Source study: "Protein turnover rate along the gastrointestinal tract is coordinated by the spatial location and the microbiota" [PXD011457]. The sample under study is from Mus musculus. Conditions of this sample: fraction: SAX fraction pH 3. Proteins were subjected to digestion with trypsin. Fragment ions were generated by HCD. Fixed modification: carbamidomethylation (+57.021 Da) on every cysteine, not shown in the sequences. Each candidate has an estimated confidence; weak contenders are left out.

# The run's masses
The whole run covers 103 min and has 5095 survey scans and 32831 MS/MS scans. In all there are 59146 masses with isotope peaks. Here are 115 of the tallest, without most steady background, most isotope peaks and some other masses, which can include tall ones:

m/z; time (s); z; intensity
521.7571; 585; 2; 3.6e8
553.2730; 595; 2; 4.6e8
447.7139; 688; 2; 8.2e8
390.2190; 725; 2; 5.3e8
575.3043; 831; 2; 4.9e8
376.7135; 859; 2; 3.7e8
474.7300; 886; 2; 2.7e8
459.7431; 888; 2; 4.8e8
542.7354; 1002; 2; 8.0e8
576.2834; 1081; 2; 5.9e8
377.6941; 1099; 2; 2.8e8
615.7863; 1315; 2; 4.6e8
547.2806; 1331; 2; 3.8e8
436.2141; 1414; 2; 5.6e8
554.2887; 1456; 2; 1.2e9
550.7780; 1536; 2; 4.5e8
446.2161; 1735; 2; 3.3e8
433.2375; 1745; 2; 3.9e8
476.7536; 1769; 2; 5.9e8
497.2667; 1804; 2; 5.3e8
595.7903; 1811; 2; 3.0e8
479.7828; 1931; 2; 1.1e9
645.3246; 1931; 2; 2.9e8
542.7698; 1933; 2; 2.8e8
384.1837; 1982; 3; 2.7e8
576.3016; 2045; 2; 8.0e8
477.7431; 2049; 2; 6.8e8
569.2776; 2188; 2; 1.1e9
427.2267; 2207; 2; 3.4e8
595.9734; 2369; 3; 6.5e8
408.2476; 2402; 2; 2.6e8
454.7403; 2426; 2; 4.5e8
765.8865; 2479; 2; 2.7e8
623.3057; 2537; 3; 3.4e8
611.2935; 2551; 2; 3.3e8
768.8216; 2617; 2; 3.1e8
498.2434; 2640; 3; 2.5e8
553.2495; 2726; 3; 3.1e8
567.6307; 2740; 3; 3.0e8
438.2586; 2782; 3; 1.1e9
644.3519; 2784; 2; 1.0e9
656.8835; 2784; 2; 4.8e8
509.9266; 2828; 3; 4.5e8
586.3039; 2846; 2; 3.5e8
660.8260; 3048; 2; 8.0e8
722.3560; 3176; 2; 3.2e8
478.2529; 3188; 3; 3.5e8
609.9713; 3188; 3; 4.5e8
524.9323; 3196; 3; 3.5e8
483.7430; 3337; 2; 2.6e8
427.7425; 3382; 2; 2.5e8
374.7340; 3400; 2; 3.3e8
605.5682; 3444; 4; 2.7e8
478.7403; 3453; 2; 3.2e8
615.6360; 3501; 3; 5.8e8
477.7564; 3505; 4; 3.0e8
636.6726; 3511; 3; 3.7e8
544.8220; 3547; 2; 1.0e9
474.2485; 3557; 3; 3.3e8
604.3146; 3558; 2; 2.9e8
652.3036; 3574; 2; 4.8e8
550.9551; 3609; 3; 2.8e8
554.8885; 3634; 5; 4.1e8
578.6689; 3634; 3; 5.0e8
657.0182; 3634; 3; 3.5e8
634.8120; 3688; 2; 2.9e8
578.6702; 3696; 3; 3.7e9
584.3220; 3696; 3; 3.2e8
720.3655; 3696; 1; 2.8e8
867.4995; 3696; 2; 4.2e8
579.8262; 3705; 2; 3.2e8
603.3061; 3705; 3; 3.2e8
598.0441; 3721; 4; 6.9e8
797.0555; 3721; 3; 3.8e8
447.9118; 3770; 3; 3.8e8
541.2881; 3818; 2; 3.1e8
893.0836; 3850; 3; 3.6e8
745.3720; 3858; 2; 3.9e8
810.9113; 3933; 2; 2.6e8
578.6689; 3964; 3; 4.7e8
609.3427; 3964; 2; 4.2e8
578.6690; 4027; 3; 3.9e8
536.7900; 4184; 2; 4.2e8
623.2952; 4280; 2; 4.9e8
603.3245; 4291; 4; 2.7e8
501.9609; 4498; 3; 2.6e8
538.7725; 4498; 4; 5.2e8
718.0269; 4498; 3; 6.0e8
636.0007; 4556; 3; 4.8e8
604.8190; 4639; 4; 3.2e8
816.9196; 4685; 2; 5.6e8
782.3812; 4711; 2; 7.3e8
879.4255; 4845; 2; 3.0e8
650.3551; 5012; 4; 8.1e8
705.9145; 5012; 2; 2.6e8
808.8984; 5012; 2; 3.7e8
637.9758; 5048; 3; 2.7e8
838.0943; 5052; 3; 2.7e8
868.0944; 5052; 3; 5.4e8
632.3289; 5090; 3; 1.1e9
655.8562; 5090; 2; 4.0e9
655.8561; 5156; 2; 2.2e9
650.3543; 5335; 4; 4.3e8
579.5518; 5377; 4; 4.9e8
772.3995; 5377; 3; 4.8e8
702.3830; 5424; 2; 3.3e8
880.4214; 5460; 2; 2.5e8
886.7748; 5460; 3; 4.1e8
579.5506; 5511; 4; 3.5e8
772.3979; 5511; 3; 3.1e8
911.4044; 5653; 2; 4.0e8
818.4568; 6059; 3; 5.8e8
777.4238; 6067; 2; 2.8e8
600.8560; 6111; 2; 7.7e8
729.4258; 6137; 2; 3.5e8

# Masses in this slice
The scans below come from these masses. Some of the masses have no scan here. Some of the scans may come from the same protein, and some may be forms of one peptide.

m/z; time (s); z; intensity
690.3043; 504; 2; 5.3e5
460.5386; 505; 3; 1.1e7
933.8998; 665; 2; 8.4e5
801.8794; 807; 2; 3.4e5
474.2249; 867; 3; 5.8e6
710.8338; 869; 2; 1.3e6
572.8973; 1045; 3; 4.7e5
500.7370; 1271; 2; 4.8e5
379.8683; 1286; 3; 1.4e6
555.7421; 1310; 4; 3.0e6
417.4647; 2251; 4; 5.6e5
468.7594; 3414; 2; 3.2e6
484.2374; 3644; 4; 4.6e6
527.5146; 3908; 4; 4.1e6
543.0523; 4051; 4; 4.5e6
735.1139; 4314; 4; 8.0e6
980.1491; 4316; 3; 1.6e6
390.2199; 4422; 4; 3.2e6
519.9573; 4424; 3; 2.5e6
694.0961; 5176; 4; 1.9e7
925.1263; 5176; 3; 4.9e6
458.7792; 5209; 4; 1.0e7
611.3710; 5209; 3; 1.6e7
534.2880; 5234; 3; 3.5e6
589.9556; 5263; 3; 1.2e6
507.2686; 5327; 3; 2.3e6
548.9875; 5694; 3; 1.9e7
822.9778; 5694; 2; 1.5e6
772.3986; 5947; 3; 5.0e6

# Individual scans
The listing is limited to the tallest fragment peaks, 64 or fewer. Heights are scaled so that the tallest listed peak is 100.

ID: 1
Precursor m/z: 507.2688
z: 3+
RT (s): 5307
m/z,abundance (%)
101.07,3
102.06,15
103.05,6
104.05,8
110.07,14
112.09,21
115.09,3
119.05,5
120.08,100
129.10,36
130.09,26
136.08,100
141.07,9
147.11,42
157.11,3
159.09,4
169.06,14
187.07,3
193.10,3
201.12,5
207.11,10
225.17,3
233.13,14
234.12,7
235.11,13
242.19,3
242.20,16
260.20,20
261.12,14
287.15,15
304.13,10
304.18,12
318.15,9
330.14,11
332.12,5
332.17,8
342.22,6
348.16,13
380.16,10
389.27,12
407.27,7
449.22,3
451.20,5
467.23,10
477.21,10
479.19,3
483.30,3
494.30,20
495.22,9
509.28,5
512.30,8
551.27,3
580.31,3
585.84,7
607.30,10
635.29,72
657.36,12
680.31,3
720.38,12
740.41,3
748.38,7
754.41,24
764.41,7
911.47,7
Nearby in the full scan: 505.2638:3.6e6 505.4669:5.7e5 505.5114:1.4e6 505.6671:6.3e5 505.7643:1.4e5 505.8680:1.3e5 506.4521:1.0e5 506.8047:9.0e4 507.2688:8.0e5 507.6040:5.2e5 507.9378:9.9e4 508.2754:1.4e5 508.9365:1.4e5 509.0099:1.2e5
Candidate: EGYFRIPYSFIK
P(correct): 0.99
Interpreted peaks:
102.06,a_1
112.09,Imm-R-NH3
120.08,Imm-F
129.10,y_1-H2O
130.09,y_1-NH3
136.08,Imm-Y
147.11,y_1
169.06,b_2-H2O
187.07,b_2
207.11,SF-CO internal
233.13,PY-CO internal
235.11,SF internal
242.19,y_2-H2O
260.20,y_2
261.12,PY internal
304.18,FR internal
318.15,b_5-H2O^2
330.14,PYS-H2O internal
332.12,b_3-H2O
348.16,PYS internal
407.27,y_3
479.19,b_4-H2O
494.30,y_4
495.22,PYSF internal
512.30,y_8^2
585.84,y_9^2
635.29,b_5-H2O
657.36,y_5
748.38,b_6-H2O
754.41,y_6

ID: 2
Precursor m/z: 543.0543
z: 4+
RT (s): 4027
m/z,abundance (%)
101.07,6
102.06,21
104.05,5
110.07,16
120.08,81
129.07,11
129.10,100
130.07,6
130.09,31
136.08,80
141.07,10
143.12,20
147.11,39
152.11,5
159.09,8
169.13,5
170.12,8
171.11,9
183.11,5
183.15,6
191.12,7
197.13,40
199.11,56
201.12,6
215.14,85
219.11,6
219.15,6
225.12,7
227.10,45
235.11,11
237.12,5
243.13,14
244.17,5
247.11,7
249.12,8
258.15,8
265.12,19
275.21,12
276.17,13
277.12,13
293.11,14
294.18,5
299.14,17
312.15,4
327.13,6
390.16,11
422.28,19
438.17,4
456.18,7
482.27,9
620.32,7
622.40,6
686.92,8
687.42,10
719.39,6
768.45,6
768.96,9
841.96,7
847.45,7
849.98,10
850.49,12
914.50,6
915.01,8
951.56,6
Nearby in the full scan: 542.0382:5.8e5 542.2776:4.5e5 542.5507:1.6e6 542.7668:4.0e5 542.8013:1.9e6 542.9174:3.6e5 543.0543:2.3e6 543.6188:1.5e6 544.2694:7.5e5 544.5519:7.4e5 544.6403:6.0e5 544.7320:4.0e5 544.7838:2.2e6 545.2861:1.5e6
Candidate: ELPEYYELIRKPVDFKK at M+2
P(correct): 0.99
Interpreted peaks:
102.06,a_1
120.08,Imm-F
129.10,y_1-H2O
130.09,y_1-NH3
136.08,Imm-Y
147.11,y_1
169.13,PV-CO internal
197.13,PV internal
199.11,PE-CO internal
215.14,a_2
225.12,b_2-H2O
227.10,PE internal
243.13,b_2
265.12,EY-CO internal
275.21,y_2
276.17,FK internal
293.11,EY internal
299.14,YY-CO internal
312.15,PVD internal
327.13,YY internal
390.16,PEY internal
422.28,y_3
438.17,EYY-H2O internal
456.18,EYY internal
622.40,y_10^2
686.92,y_11^2
687.42,y_11^2 13C
768.45,y_12^2
849.98,y_13^2
850.49,y_13^2 13C
914.50,y_14^2
915.01,y_14^2 13C

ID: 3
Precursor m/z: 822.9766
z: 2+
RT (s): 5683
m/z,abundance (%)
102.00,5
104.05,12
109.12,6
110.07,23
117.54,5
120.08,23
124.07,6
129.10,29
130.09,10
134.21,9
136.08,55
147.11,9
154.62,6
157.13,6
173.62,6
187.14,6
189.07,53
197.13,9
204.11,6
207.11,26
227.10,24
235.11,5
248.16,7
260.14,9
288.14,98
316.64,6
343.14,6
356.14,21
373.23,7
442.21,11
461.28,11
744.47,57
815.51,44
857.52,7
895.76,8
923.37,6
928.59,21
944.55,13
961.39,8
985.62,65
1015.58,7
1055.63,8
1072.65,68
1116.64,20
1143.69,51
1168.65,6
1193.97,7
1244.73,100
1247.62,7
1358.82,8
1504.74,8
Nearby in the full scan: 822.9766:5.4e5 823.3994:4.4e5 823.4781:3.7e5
Candidate: MGVITASGLAGLLSARK
P(correct): 0.99
Interpreted peaks:
104.05,Imm-M
129.10,y_1-H2O
130.09,y_1-NH3
147.11,y_1
189.07,b_2
260.14,a_3
288.14,b_3
461.28,y_4
744.47,y_7
815.51,y_8
928.59,y_9
985.62,y_10
1055.63,y_11-NH3
1072.65,y_11
1143.69,y_12
1244.73,y_13

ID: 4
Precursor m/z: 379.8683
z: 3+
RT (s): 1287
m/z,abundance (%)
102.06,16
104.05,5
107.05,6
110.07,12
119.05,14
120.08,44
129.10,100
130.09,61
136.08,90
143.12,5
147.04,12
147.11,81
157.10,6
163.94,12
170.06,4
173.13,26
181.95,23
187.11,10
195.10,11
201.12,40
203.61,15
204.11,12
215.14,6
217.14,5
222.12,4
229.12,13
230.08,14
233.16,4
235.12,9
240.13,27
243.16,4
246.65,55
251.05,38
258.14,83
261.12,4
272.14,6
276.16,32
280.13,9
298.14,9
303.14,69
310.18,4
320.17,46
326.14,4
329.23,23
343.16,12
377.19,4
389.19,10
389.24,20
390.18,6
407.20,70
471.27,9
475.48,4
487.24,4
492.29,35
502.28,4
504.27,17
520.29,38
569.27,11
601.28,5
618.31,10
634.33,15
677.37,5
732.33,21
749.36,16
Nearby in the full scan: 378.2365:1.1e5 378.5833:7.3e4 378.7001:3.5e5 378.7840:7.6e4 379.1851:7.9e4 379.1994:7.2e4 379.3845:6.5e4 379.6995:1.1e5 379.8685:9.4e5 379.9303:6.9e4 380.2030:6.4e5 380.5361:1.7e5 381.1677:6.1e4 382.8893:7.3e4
Candidate: YRSLNDLEK
P(correct): 0.99
Interpreted peaks:
102.06,Imm-E
129.10,y_1-H2O
130.09,y_1-NH3
136.08,Imm-Y
147.11,y_1
173.13,SL-CO internal
195.10,b_3-H2O^2
201.12,SL internal
204.11,b_3^2
229.12,DL internal
230.08,ND internal
258.14,y_2-H2O
276.16,y_2
303.14,b_2-NH3
320.17,b_2
343.16,LND internal
389.19,b_3-H2O
389.24,y_3
390.18,b_3-NH3
407.20,b_3
471.27,RSLN internal
487.24,y_4-NH3
492.29,a_4
502.28,b_4-H2O
504.27,y_4
520.29,b_4
601.28,y_5-NH3
618.31,y_5
634.33,b_5
732.33,b_6-NH3
749.36,b_6

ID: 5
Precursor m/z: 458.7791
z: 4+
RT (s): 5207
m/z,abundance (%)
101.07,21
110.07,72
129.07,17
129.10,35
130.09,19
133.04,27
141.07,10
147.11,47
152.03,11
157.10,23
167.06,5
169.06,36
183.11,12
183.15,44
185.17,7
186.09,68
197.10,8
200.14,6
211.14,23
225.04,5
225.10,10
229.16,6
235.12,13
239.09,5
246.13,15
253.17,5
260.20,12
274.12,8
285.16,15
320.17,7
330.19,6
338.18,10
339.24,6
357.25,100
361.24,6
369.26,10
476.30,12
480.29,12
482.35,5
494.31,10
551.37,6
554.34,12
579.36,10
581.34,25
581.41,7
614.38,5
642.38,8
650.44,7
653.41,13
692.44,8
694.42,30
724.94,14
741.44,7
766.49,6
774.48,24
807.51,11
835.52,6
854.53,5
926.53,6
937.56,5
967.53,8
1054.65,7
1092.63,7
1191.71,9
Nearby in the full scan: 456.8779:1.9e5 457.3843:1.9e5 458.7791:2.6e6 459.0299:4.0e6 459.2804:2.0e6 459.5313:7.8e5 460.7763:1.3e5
Candidate: VGQVIRVICILSHPIK
P(correct): 0.99
Interpreted peaks:
101.07,Imm-Q
110.07,Imm-H
129.10,a_2
130.09,y_1-NH3
133.04,Imm-C(cam)
147.11,y_1
157.10,b_2
183.15,PI-CO internal
186.09,GQ internal
197.10,SH-CO internal
211.14,PI internal
225.10,SH internal
235.12,HP internal
246.13,IC-CO internal
260.20,y_2
274.12,IC internal
285.16,b_3
320.17,LSH-H2O internal
338.18,LSH internal
339.24,y_3-H2O
357.25,y_3
369.26,VIR internal
476.30,y_4-H2O
482.35,IRVI internal
494.31,y_4
581.34,y_5
653.41,b_6
694.42,y_6
724.94,y_12^2
774.48,y_13^2
807.51,y_7
967.53,y_8

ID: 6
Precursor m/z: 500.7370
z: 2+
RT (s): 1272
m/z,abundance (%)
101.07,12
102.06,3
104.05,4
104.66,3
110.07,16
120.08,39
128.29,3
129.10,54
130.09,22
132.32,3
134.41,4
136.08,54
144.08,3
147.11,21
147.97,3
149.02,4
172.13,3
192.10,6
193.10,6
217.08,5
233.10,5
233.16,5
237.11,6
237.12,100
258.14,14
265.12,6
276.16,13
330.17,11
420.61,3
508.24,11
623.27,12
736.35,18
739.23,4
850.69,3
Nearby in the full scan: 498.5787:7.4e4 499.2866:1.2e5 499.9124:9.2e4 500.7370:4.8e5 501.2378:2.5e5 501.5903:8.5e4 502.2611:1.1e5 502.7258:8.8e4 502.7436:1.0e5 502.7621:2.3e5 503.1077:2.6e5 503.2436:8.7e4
Candidate: TYIDTMEK
P(correct): 0.99
Interpreted peaks:
102.06,Imm-E
104.05,Imm-M
129.10,y_1-H2O
130.09,y_1-NH3
136.08,Imm-Y
147.11,y_1
217.08,DT internal
233.10,TM internal
237.12,a_2
258.14,y_2-H2O
265.12,b_2
276.16,y_2
330.17,IDT internal
508.24,y_4
623.27,y_5
736.35,y_6

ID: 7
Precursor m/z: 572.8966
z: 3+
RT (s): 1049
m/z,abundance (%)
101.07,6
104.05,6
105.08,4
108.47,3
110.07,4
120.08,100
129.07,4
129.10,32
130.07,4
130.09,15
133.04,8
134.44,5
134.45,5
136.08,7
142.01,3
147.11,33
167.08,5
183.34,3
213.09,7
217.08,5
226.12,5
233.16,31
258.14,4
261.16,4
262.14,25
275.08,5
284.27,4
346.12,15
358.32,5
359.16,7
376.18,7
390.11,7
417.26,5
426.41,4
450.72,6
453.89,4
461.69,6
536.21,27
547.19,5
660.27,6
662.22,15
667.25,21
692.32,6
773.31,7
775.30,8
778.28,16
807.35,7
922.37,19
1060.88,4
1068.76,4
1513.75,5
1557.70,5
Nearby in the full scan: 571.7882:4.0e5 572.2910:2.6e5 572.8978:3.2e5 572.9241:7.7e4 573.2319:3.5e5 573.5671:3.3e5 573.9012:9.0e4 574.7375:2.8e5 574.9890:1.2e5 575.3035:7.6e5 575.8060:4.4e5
Candidate: FLRCDDDQMCNDK
P(correct): 0.99
Interpreted peaks:
101.07,Imm-Q
104.05,Imm-M
120.08,Imm-F
129.10,y_1-H2O
130.09,y_1-NH3
133.04,Imm-C(cam)
147.11,y_1
233.16,a_2
261.16,b_2
262.14,y_2
275.08,CN internal
359.16,y_3-NH3
376.18,y_3
390.11,CND internal
417.26,b_3
461.69,b_7^2
536.21,y_4
547.19,RCDD internal
667.25,y_5
692.32,b_5
778.28,y_6-NH3
807.35,b_6
922.37,b_7

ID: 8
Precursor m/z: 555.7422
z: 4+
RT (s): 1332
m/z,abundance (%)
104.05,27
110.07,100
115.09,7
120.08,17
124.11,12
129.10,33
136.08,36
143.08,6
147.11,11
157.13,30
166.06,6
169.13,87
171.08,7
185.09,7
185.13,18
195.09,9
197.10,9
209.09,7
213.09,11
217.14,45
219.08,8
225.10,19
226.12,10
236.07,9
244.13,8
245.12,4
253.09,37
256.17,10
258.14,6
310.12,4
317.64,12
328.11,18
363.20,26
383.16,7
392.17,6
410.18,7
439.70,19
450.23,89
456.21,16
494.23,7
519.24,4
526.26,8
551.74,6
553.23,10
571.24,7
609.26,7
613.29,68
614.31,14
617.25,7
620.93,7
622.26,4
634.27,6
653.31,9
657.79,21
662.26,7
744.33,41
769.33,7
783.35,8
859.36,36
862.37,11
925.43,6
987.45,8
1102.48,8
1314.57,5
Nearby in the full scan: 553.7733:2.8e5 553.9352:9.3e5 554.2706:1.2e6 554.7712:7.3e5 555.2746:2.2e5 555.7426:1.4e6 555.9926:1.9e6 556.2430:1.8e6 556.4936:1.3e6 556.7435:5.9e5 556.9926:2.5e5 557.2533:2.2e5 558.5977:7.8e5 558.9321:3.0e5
Candidate: LMDHGQSHPDDKDMYSTRS
P(correct): 0.99
Interpreted peaks:
104.05,Imm-M
110.07,Imm-H
136.08,Imm-Y
185.09,PD-CO internal
195.09,HG internal
197.10,SH-CO internal
213.09,PD internal
217.14,a_2
225.10,SH internal
244.13,DK internal
245.12,y_2-NH3
253.09,DH internal
310.12,DHG internal
328.11,PDD internal
363.20,y_3
410.18,HGQS internal
450.23,y_4
456.21,PDDK internal
494.23,y_8^2
551.74,y_9^2
571.24,PDDKD internal
609.26,y_10^2
613.29,y_5
617.25,b_11^2
620.93,y_16^3
657.79,y_11^2
744.33,y_6
769.33,b_7
859.36,y_7
862.37,y_15^2
987.45,y_8
1102.48,y_9
1314.57,y_11

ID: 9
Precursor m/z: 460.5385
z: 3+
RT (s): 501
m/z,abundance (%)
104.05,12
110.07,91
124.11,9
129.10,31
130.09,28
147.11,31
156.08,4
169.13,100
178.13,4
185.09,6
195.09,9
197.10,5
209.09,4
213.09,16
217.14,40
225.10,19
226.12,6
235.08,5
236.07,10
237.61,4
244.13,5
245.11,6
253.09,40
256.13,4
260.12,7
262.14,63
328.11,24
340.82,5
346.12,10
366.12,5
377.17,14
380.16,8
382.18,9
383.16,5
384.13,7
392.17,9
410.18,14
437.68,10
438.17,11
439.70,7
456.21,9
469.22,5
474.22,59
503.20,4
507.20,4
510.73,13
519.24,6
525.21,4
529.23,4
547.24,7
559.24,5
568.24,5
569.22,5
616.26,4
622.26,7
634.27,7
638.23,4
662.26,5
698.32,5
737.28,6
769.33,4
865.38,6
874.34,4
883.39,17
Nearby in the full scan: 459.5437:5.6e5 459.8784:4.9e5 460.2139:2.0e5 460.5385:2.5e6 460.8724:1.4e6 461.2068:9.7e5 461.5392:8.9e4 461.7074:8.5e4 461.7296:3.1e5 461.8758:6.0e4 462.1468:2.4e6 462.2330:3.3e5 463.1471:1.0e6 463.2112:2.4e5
Compared with scan 8, the neutral mass is about 840.35 Da lighter. Recurring here: scan 8's b_7. Shifted by that mass, divided by the ion's charge: that scan's y_9 to 262.14 (y_2 here), y_11 to 474.22 (y_4 here), y_11^2 to 237.61 (y_4^2 here), y_16^3 to 340.82 (y_9^3 here).
Candidate: LMDHGQSHPDDK
P(correct): 0.99
Interpreted peaks:
104.05,Imm-M
110.07,Imm-H
129.10,y_1-H2O
130.09,y_1-NH3
147.11,y_1
185.09,PD-CO internal
195.09,HG internal
197.10,SH-CO internal
213.09,PD internal
217.14,a_2
225.10,SH internal
237.61,y_4^2
244.13,y_2-H2O
245.11,y_2-NH3
253.09,DH internal
262.14,y_2
328.11,PDD internal
340.82,y_9^3
377.17,y_3
384.13,MDH internal
410.18,HGQS internal
438.17,DHGQ internal
456.21,y_4-H2O
474.22,y_4
510.73,y_9^2
559.24,y_10-H2O^2
568.24,y_10^2
698.32,y_6
769.33,b_7
865.38,y_8-H2O
883.39,y_8

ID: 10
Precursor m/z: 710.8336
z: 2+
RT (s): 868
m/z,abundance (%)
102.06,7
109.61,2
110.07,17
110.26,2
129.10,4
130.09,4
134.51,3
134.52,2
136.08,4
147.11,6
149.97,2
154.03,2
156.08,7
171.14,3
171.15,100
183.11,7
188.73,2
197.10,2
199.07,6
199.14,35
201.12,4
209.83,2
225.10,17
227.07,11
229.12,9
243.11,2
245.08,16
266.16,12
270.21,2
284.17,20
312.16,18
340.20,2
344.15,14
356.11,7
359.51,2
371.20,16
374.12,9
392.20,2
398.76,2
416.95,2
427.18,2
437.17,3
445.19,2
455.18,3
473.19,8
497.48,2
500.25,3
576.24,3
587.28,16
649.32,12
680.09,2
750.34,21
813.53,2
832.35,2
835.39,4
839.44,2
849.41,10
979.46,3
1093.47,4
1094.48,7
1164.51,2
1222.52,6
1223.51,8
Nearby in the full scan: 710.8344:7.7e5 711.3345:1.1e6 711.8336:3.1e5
Candidate: VVEDEVYSESHK
P(correct): 0.99
Interpreted peaks:
102.06,Imm-E
110.07,Imm-H
129.10,y_1-H2O
130.09,y_1-NH3
136.08,Imm-Y
147.11,y_1
171.15,a_2
197.10,SH-CO internal
199.14,b_2
201.12,VE-CO internal
225.10,SH internal
227.07,ED-H2O internal
229.12,VE internal
245.08,ED internal
266.16,y_2-H2O
284.17,y_2
344.15,VED internal
356.11,EDE-H2O internal
371.20,y_3
374.12,EDE internal
473.19,VEDE internal
500.25,y_4
587.28,y_5
750.34,y_6
849.41,y_7
1093.47,y_9
1222.52,y_10
1223.51,y_10 13C

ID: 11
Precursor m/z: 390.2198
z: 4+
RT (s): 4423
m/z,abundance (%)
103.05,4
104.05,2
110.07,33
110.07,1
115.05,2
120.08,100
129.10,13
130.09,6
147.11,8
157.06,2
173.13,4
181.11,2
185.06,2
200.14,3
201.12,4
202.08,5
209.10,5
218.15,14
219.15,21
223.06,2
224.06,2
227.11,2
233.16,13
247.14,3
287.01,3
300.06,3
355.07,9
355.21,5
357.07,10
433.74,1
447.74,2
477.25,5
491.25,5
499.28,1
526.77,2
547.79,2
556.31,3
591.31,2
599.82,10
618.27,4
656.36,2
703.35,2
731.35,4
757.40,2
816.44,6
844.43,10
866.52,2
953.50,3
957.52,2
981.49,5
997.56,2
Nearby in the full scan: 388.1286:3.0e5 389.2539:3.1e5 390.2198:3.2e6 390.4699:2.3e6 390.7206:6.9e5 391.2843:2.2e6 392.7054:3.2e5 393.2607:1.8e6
Candidate: VFLSNMERLLHAK
P(correct): 0.99
Interpreted peaks:
104.05,Imm-M
110.07,Imm-H
120.08,Imm-F
129.10,y_1-H2O
130.09,y_1-NH3
147.11,y_1
181.11,HA-CO internal
200.14,y_2-H2O
201.12,y_2-NH3
202.08,SN internal
209.10,HA internal
218.15,y_2
219.15,a_2
247.14,b_2
355.21,y_3
499.28,y_8^2
547.79,y_9-NH3^2
556.31,y_9^2
591.31,y_10-NH3^2
599.82,y_10^2
656.36,y_11^2
866.52,y_7
997.56,y_8

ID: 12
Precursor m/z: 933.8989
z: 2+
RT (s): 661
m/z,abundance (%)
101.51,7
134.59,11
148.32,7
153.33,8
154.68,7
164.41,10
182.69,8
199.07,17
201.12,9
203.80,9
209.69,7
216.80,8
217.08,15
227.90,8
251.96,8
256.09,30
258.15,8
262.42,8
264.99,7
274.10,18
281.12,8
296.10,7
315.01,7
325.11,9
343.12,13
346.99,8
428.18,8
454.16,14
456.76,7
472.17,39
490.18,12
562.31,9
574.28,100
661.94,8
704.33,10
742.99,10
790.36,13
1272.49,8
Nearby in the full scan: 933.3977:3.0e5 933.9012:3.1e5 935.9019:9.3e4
Candidate: no peptide assigned

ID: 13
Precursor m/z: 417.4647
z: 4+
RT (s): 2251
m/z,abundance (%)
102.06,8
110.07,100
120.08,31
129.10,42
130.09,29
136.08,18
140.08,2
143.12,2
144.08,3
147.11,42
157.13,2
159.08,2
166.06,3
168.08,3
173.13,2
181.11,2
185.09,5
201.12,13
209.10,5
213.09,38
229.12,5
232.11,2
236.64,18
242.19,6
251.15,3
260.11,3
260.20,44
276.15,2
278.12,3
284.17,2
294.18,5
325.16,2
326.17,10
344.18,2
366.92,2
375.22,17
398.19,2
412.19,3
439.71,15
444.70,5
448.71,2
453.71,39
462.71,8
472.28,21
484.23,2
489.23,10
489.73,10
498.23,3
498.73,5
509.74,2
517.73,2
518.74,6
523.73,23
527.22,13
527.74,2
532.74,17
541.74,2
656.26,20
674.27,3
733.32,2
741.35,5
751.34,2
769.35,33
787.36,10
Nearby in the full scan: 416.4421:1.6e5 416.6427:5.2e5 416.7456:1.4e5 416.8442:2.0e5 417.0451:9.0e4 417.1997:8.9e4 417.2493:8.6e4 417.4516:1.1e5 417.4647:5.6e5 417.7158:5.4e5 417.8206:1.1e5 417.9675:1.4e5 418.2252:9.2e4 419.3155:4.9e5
Candidate: EGRSDEIHASLPDLK
P(correct): 0.99
Interpreted peaks:
102.06,a_1
110.07,Imm-H
129.10,y_1-H2O
130.09,y_1-NH3
147.11,y_1
159.08,a_2
173.13,SL-CO internal
181.11,HA-CO internal
185.09,PD-CO internal
201.12,SL internal
209.10,HA internal
213.09,PD internal
229.12,DL internal
236.64,y_4^2
242.19,y_2-H2O
251.15,IH internal
260.20,y_2
325.16,b_3-H2O
326.17,LPD internal
375.22,y_3
412.19,b_4-H2O
453.71,b_8-H2O^2
462.71,b_8^2
472.28,y_4
489.23,b_9-H2O^2
489.73,b_9-H2O^2 13C
498.23,b_9^2
527.22,b_5-H2O
532.74,b_10-H2O^2
541.74,b_10^2
656.26,b_6-H2O
674.27,b_6
769.35,b_7-H2O
787.36,b_7

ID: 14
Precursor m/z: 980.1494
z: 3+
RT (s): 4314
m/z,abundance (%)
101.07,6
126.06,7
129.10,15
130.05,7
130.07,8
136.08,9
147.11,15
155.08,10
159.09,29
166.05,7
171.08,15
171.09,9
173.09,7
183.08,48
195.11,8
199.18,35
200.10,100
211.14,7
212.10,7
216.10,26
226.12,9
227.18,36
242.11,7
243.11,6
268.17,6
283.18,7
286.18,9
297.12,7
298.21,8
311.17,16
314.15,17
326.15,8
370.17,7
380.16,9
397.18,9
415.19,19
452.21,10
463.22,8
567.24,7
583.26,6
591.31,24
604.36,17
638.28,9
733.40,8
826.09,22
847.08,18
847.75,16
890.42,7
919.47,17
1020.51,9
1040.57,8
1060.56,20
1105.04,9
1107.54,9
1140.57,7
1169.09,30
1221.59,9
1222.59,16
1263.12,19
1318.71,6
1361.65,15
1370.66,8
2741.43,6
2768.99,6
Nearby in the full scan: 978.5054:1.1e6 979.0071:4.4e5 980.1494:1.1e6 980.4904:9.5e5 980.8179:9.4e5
Candidate: AQNTWGCGSSLRTALINSTGEEVAMRK at M+1
P(correct): 0.99
Interpreted peaks:
101.07,Imm-Q
129.10,y_1-H2O
147.11,y_1
155.08,TA-H2O internal
159.09,Imm-W
173.09,TA internal
183.08,b_2-NH3
199.18,LI-CO internal
200.10,b_2
216.10,NT internal
227.18,LI internal
243.11,QN internal
268.17,TAL-H2O internal
286.18,TAL internal
297.12,b_3-NH3
298.21,ALI internal
314.15,b_3
397.18,b_4-H2O
415.19,b_4
583.26,b_5-H2O
604.36,y_5
733.40,y_6
919.47,y_8
1020.51,y_9
1060.56,y_20^2
1107.54,y_10
1140.57,y_21^2
1169.09,y_22^2
1221.59,y_11
1222.59,y_11 13C

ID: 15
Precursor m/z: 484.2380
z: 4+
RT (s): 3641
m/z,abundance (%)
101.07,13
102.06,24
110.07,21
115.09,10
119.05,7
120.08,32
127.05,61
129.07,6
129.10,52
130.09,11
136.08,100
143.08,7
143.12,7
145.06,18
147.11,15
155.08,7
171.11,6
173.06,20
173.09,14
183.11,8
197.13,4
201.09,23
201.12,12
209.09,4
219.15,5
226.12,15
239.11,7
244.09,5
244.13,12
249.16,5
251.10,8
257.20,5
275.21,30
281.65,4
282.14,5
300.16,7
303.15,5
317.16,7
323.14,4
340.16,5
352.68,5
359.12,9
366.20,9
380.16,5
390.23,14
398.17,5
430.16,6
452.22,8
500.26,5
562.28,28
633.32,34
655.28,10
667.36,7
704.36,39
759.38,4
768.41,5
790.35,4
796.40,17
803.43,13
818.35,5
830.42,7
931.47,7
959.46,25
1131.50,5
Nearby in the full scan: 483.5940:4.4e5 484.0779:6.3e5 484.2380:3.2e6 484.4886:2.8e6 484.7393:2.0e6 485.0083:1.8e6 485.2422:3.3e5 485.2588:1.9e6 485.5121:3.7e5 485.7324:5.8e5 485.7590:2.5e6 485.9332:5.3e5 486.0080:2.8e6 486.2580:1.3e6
Candidate: GDYYRYLAEVAAGDDKK
P(correct): 0.99
Interpreted peaks:
101.07,AG-CO internal
102.06,Imm-E
115.09,AA-CO internal
129.07,AG internal
129.10,y_1-H2O
130.09,y_1-NH3
136.08,Imm-Y
143.08,AA internal
143.12,VA-CO internal
145.06,a_2
147.11,y_1
171.11,VA internal
173.06,b_2
173.09,AE-CO internal
201.09,AE internal
244.09,AGD internal
244.13,y_4-H2O^2
257.20,y_2-H2O
275.21,y_2
281.65,y_5^2
282.14,AEV-H2O internal
300.16,AEV internal
317.16,y_6^2
352.68,y_7^2
359.12,AGDD internal
390.23,y_3
562.28,y_5
633.32,y_6
655.28,b_5
704.36,y_7
790.35,a_6
803.43,y_8
818.35,b_6
1131.50,b_9

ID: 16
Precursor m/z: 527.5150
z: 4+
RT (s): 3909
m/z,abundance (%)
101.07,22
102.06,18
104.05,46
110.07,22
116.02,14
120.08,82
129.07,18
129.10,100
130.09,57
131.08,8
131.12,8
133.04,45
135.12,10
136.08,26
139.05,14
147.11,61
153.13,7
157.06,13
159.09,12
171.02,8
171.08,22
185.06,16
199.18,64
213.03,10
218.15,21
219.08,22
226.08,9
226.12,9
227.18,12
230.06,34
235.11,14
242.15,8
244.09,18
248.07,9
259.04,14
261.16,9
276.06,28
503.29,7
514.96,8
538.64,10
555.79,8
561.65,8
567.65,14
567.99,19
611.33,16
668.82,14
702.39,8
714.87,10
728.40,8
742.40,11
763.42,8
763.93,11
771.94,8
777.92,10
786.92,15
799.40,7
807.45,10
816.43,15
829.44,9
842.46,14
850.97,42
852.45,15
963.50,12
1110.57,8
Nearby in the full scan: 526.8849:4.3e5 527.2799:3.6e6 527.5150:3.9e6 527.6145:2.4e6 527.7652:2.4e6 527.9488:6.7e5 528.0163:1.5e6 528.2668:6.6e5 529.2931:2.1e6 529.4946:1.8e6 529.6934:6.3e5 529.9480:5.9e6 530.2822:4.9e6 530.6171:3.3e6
Candidate: CDMSALQRVLYRHMQAK
P(correct): 0.90
Interpreted peaks:
101.07,Imm-Q
104.05,Imm-M
110.07,Imm-H
129.10,y_1-H2O
130.09,y_1-NH3
133.04,a_1
136.08,Imm-Y
147.11,y_1
218.15,y_2
248.07,a_2
276.06,b_2
514.96,y_12^3
538.64,y_13^3
567.65,y_14^3
567.99,y_14^3 13C
611.33,y_15^3
763.42,y_12-NH3^2
763.93,y_12-NH3^2 13C
771.94,y_12^2
807.45,y_13^2
842.46,y_14-NH3^2
850.97,y_14^2

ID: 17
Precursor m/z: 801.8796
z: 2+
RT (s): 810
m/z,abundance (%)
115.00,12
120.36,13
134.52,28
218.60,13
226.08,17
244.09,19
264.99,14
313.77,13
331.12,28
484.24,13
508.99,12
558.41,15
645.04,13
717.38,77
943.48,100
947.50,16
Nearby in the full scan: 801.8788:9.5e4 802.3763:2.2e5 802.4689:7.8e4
Candidate: SENESLPEPKEESK
P(correct): 0.60
Alternatives: none of these (confidence 0.40)
Interpreted peaks:
226.08,EN-H2O internal
244.09,EN internal
331.12,b_3
484.24,EPKE internal
717.38,y_6
943.48,y_8

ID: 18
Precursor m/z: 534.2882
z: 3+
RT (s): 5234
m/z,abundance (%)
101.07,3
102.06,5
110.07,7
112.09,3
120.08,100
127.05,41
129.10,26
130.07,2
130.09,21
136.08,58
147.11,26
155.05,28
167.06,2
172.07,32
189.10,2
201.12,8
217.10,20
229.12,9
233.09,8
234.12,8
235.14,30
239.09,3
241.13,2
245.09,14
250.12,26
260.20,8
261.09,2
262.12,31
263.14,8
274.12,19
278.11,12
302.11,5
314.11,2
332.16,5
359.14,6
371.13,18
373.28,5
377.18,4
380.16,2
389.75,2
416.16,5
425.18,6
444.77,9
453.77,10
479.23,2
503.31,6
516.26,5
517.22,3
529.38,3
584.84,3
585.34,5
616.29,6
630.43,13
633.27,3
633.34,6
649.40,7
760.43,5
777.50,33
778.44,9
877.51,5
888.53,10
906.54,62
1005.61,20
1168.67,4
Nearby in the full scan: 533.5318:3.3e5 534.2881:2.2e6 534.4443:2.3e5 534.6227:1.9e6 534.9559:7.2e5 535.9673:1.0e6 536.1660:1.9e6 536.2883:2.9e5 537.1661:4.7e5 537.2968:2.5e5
Candidate: GNFNYVEFTRILK
P(correct): 0.99
Interpreted peaks:
102.06,Imm-E
112.09,Imm-R-NH3
120.08,Imm-F
129.10,y_1-H2O
130.09,y_1-NH3
136.08,Imm-Y
147.11,y_1
155.05,b_2-NH3
172.07,b_2
201.12,VE-CO internal
229.12,VE internal
234.12,NF-CO internal
235.14,YV-CO internal
250.12,NY-CO internal
260.20,y_2
262.12,NF internal
263.14,YV internal
278.11,NY internal
302.11,b_3-NH3
373.28,y_3
377.18,NYV internal
416.16,b_4-NH3
425.18,FNY internal
444.77,y_7-H2O^2
453.77,y_7^2
503.31,y_8^2
529.38,y_4
584.84,y_9^2
630.43,y_5
633.34,y_10-NH3^2
777.50,y_6
888.53,y_7-H2O
906.54,y_7
1005.61,y_8
1168.67,y_9

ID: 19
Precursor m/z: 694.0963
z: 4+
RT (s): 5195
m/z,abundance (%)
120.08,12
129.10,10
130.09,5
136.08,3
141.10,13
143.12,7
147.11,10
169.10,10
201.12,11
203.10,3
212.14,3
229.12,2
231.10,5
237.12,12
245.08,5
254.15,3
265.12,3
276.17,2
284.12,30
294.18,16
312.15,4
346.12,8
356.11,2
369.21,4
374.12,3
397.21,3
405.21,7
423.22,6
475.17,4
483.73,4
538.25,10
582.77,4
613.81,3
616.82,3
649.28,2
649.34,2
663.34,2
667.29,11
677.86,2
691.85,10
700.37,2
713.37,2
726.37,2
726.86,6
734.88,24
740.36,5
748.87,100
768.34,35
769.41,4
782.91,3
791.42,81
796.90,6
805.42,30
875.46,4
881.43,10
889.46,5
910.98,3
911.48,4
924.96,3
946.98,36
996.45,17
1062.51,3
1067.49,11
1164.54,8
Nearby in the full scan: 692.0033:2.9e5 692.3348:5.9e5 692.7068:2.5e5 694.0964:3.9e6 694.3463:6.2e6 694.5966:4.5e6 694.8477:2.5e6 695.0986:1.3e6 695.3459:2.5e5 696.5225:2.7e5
Candidate: TYTQRCRLFVGNLPADITEDEFK
P(correct): 0.99
Interpreted peaks:
120.08,Imm-F
129.10,y_1-H2O
130.09,y_1-NH3
136.08,Imm-Y
141.10,PA-CO internal
147.11,y_1
169.10,PA internal
201.12,DI-CO internal
203.10,TE-CO internal
229.12,DI internal
231.10,TE internal
237.12,a_2
245.08,ED internal
265.12,b_2
276.17,y_2-H2O
284.12,PAD internal
294.18,y_2
346.12,TED internal
356.11,EDE-H2O internal
374.12,EDE internal
397.21,LPAD internal
405.21,y_3-H2O
423.22,y_3
475.17,TEDE internal
483.73,b_7^2
538.25,y_4
582.77,y_10^2
613.81,b_9^2
649.28,y_5-H2O
663.34,b_10^2
667.29,y_5
691.85,b_11^2
740.36,b_12-NH3^2
748.87,b_12^2
768.34,y_6
796.90,b_13-NH3^2
805.42,b_13^2
881.43,y_7
889.46,b_15^2
946.98,b_16^2
996.45,y_8
1067.49,y_9
1164.54,y_10

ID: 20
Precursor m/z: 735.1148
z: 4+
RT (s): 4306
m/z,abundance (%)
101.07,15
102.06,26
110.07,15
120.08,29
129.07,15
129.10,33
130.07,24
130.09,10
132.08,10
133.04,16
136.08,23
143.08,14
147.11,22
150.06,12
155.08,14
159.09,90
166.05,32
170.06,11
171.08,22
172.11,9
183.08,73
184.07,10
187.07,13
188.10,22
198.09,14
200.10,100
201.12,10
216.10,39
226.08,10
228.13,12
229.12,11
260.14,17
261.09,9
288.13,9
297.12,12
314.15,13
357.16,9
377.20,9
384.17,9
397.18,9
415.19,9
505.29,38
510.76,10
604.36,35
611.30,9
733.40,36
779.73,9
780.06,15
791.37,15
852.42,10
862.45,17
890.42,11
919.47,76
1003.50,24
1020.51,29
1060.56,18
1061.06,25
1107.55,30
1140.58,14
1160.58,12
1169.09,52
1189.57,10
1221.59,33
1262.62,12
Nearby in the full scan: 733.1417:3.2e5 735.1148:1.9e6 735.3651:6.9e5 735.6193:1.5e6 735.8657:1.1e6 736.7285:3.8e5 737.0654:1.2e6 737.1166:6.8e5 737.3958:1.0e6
Candidate: AQNTWGCGSSLRTALINSTGEEVAMRK
P(correct): 0.99
Interpreted peaks:
101.07,Imm-Q
102.06,Imm-E
129.10,y_1-H2O
130.09,y_1-NH3
133.04,Imm-C(cam)
147.11,y_1
159.09,Imm-W
172.11,a_2
183.08,b_2-NH3
187.07,GE internal
188.10,NT-CO internal
198.09,NT-H2O internal
200.10,b_2
201.12,SL internal
216.10,NT internal
228.13,IN internal
229.12,EV internal
260.14,TW-CO internal
288.13,TW internal
297.12,b_3-NH3
314.15,b_3
397.18,b_4-H2O
415.19,b_4
505.29,y_4
510.76,y_9^2
604.36,y_5
611.30,y_11^2
733.40,y_6
779.73,y_22^3
780.06,y_22^3 13C
862.45,y_7
919.47,y_8
1020.51,y_9
1060.56,y_20^2
1061.06,y_20^2 13C
1107.55,y_10
1140.58,y_21^2
1160.58,y_22-NH3^2
1169.09,y_22^2
1221.59,y_11

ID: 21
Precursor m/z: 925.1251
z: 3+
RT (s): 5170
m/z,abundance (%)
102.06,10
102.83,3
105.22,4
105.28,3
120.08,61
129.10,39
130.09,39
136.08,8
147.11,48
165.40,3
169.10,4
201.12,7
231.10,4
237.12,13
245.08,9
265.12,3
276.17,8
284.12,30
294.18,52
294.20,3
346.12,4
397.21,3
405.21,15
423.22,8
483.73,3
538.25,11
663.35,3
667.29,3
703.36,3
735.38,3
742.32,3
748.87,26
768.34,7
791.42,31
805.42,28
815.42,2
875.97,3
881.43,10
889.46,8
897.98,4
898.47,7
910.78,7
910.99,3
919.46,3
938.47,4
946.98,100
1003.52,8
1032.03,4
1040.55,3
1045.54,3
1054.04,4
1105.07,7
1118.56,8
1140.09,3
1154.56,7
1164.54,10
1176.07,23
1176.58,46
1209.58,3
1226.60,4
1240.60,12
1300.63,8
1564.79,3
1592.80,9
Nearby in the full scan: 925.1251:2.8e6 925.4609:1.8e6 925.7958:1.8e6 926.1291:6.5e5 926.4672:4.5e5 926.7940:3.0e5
Same neutral mass as scan 19, in a different charge state and at about the same time. The peaks in common include scan 19's y_1, y_2, y_3, y_4, y_5, y_6, y_7 and y_10.
Candidate: TYTQRCRLFVGNLPADITEDEFK
P(correct): 0.99
Interpreted peaks:
102.06,Imm-E
120.08,Imm-F
129.10,y_1-H2O
130.09,y_1-NH3
136.08,Imm-Y
147.11,y_1
169.10,PA internal
231.10,TE internal
237.12,a_2
245.08,ED internal
265.12,b_2
276.17,y_2-H2O
284.12,PAD internal
294.18,y_2
346.12,TED internal
397.21,LPAD internal
405.21,y_3-H2O
423.22,y_3
483.73,b_7^2
538.25,y_4
663.35,b_10^2
667.29,y_5
748.87,b_12^2
768.34,y_6
805.42,b_13^2
881.43,y_7
889.46,b_15^2
919.46,prec-NH3^3
938.47,b_16-NH3^2
946.98,b_16^2
1003.52,b_17^2
1045.54,b_18-NH3^2
1054.04,b_18^2
1118.56,b_19^2
1164.54,y_10
1176.07,b_20^2
1176.58,b_20^2 13C
1209.58,b_9-NH3
1226.60,b_9
1240.60,b_21^2
1592.80,b_13-NH3

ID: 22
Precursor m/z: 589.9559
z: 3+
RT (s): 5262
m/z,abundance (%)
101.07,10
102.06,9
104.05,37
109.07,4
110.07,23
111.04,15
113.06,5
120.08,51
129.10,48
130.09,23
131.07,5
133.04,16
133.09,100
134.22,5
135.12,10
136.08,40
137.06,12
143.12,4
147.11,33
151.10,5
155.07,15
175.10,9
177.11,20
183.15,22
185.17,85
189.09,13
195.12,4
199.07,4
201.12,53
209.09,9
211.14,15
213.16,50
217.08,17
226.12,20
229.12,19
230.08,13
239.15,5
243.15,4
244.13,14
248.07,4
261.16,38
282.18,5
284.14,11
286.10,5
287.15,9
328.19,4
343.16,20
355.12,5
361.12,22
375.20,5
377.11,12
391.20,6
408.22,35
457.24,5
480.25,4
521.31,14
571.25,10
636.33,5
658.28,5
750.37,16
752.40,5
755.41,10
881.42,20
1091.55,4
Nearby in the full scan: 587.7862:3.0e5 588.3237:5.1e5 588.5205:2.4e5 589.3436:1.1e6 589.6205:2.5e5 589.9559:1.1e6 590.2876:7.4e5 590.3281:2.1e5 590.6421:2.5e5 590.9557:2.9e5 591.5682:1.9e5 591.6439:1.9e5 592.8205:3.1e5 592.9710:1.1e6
Candidate: no reliable match

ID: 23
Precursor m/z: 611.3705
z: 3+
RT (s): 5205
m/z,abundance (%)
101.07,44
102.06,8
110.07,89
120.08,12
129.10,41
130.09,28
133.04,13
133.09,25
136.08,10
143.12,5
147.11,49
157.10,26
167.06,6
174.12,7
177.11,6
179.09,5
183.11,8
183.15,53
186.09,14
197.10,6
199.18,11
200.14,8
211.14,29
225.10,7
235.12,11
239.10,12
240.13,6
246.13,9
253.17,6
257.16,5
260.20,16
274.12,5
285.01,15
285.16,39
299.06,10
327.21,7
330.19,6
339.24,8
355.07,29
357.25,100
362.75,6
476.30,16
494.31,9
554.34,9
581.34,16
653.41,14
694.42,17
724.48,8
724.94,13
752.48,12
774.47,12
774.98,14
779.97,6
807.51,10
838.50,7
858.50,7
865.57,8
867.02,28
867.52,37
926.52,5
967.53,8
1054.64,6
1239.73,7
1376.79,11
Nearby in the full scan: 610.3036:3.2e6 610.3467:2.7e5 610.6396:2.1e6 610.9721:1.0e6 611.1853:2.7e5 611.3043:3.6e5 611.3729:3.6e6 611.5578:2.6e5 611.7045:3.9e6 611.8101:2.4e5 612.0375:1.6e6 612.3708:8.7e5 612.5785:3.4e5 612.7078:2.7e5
The same neutral mass as scan 5, at another charge and at about the same time. Recurring here: scan 5's y_3, y_4, y_5, y_6, y_7, y_8, y_12^2 and y_13^2.
Candidate: VGQVIRVICILSHPIK
P(correct): 0.99
Interpreted peaks:
101.07,Imm-Q
110.07,Imm-H
129.10,a_2
130.09,y_1-NH3
133.04,Imm-C(cam)
147.11,y_1
157.10,b_2
183.15,PI-CO internal
186.09,GQ internal
197.10,SH-CO internal
211.14,PI internal
225.10,SH internal
235.12,HP internal
246.13,IC-CO internal
257.16,a_3
260.20,y_2
274.12,IC internal
285.16,b_3
327.21,b_6^2
339.24,y_3-H2O
357.25,y_3
476.30,y_4-H2O
494.31,y_4
581.34,y_5
653.41,b_6
694.42,y_6
724.48,a_7
724.94,y_12^2
752.48,b_7
774.47,y_13^2
774.98,y_13^2 13C
807.51,y_7
838.50,y_14^2
858.50,y_15-NH3^2
865.57,b_8
867.02,y_15^2
867.52,y_15^2 13C
967.53,y_8

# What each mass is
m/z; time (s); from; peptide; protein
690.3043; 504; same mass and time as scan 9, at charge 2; LMDHGQSHPDDK; Apool
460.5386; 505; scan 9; LMDHGQSHPDDK; Apool
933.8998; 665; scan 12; unlabelled; -
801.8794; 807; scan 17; SENESLPEPKEESK (uncertain); Apool, if the peptide is right
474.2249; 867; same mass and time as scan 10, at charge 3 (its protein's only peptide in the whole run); VVEDEVYSESHK; Rcc1l (rests on one peptide)
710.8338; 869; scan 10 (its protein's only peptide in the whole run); VVEDEVYSESHK; Rcc1l (rests on one peptide)
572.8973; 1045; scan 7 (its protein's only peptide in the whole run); FLRCDDDQMCNDK; Arnt (rests on one peptide)
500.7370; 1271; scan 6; TYIDTMEK; Znf654
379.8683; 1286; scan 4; YRSLNDLEK; Smarca4
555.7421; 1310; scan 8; LMDHGQSHPDDKDMYSTRS; Apool
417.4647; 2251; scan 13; EGRSDEIHASLPDLK; Apool
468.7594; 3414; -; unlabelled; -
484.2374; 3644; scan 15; GDYYRYLAEVAAGDDKK; Ywhaz
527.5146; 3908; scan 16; CDMSALQRVLYRHMQAK; Smarca4
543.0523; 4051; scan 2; ELPEYYELIRKPVDFKK at M+2; Smarca4
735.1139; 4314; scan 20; AQNTWGCGSSLRTALINSTGEEVAMRK; Lmna
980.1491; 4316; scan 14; AQNTWGCGSSLRTALINSTGEEVAMRK at M+1; Lmna
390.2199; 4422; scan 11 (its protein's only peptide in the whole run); VFLSNMERLLHAK; Impa2 (rests on one peptide)
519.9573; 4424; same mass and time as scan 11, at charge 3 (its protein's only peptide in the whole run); VFLSNMERLLHAK; Impa2 (rests on one peptide)
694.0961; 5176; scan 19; TYTQRCRLFVGNLPADITEDEFK; Sfpq
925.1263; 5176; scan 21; TYTQRCRLFVGNLPADITEDEFK; Sfpq
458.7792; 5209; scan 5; VGQVIRVICILSHPIK; Gdi2
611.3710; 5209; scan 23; VGQVIRVICILSHPIK; Gdi2
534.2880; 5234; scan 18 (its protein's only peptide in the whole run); GNFNYVEFTRILK; Myl9 (rests on one peptide)
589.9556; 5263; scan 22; unlabelled; -
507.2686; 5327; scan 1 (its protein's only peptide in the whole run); EGYFRIPYSFIK; Abhd10 (rests on one peptide)
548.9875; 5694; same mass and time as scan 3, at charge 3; MGVITASGLAGLLSARK; Apool
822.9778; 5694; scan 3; MGVITASGLAGLLSARK; Apool
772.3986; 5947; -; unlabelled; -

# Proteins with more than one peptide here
- Scans 2, 4 and 16: 3 peptides of SWI/SNF-related matrix-associated actin-dependent regulator of chromatin subfamily A member 4 (Smarca4, Q3TKT4). These scans cover residues 998-1014, 1459-1475 and 1485-1493 of its 1613 residues.
- Scans 3, 8, 9 and 13: 4 peptides of MICOS complex subunit Mic27 (Apool, Q78IK4). These scans cover residues 115-131, 201-215 and 247-265 of its 265 residues. Scan 17 may belong here too.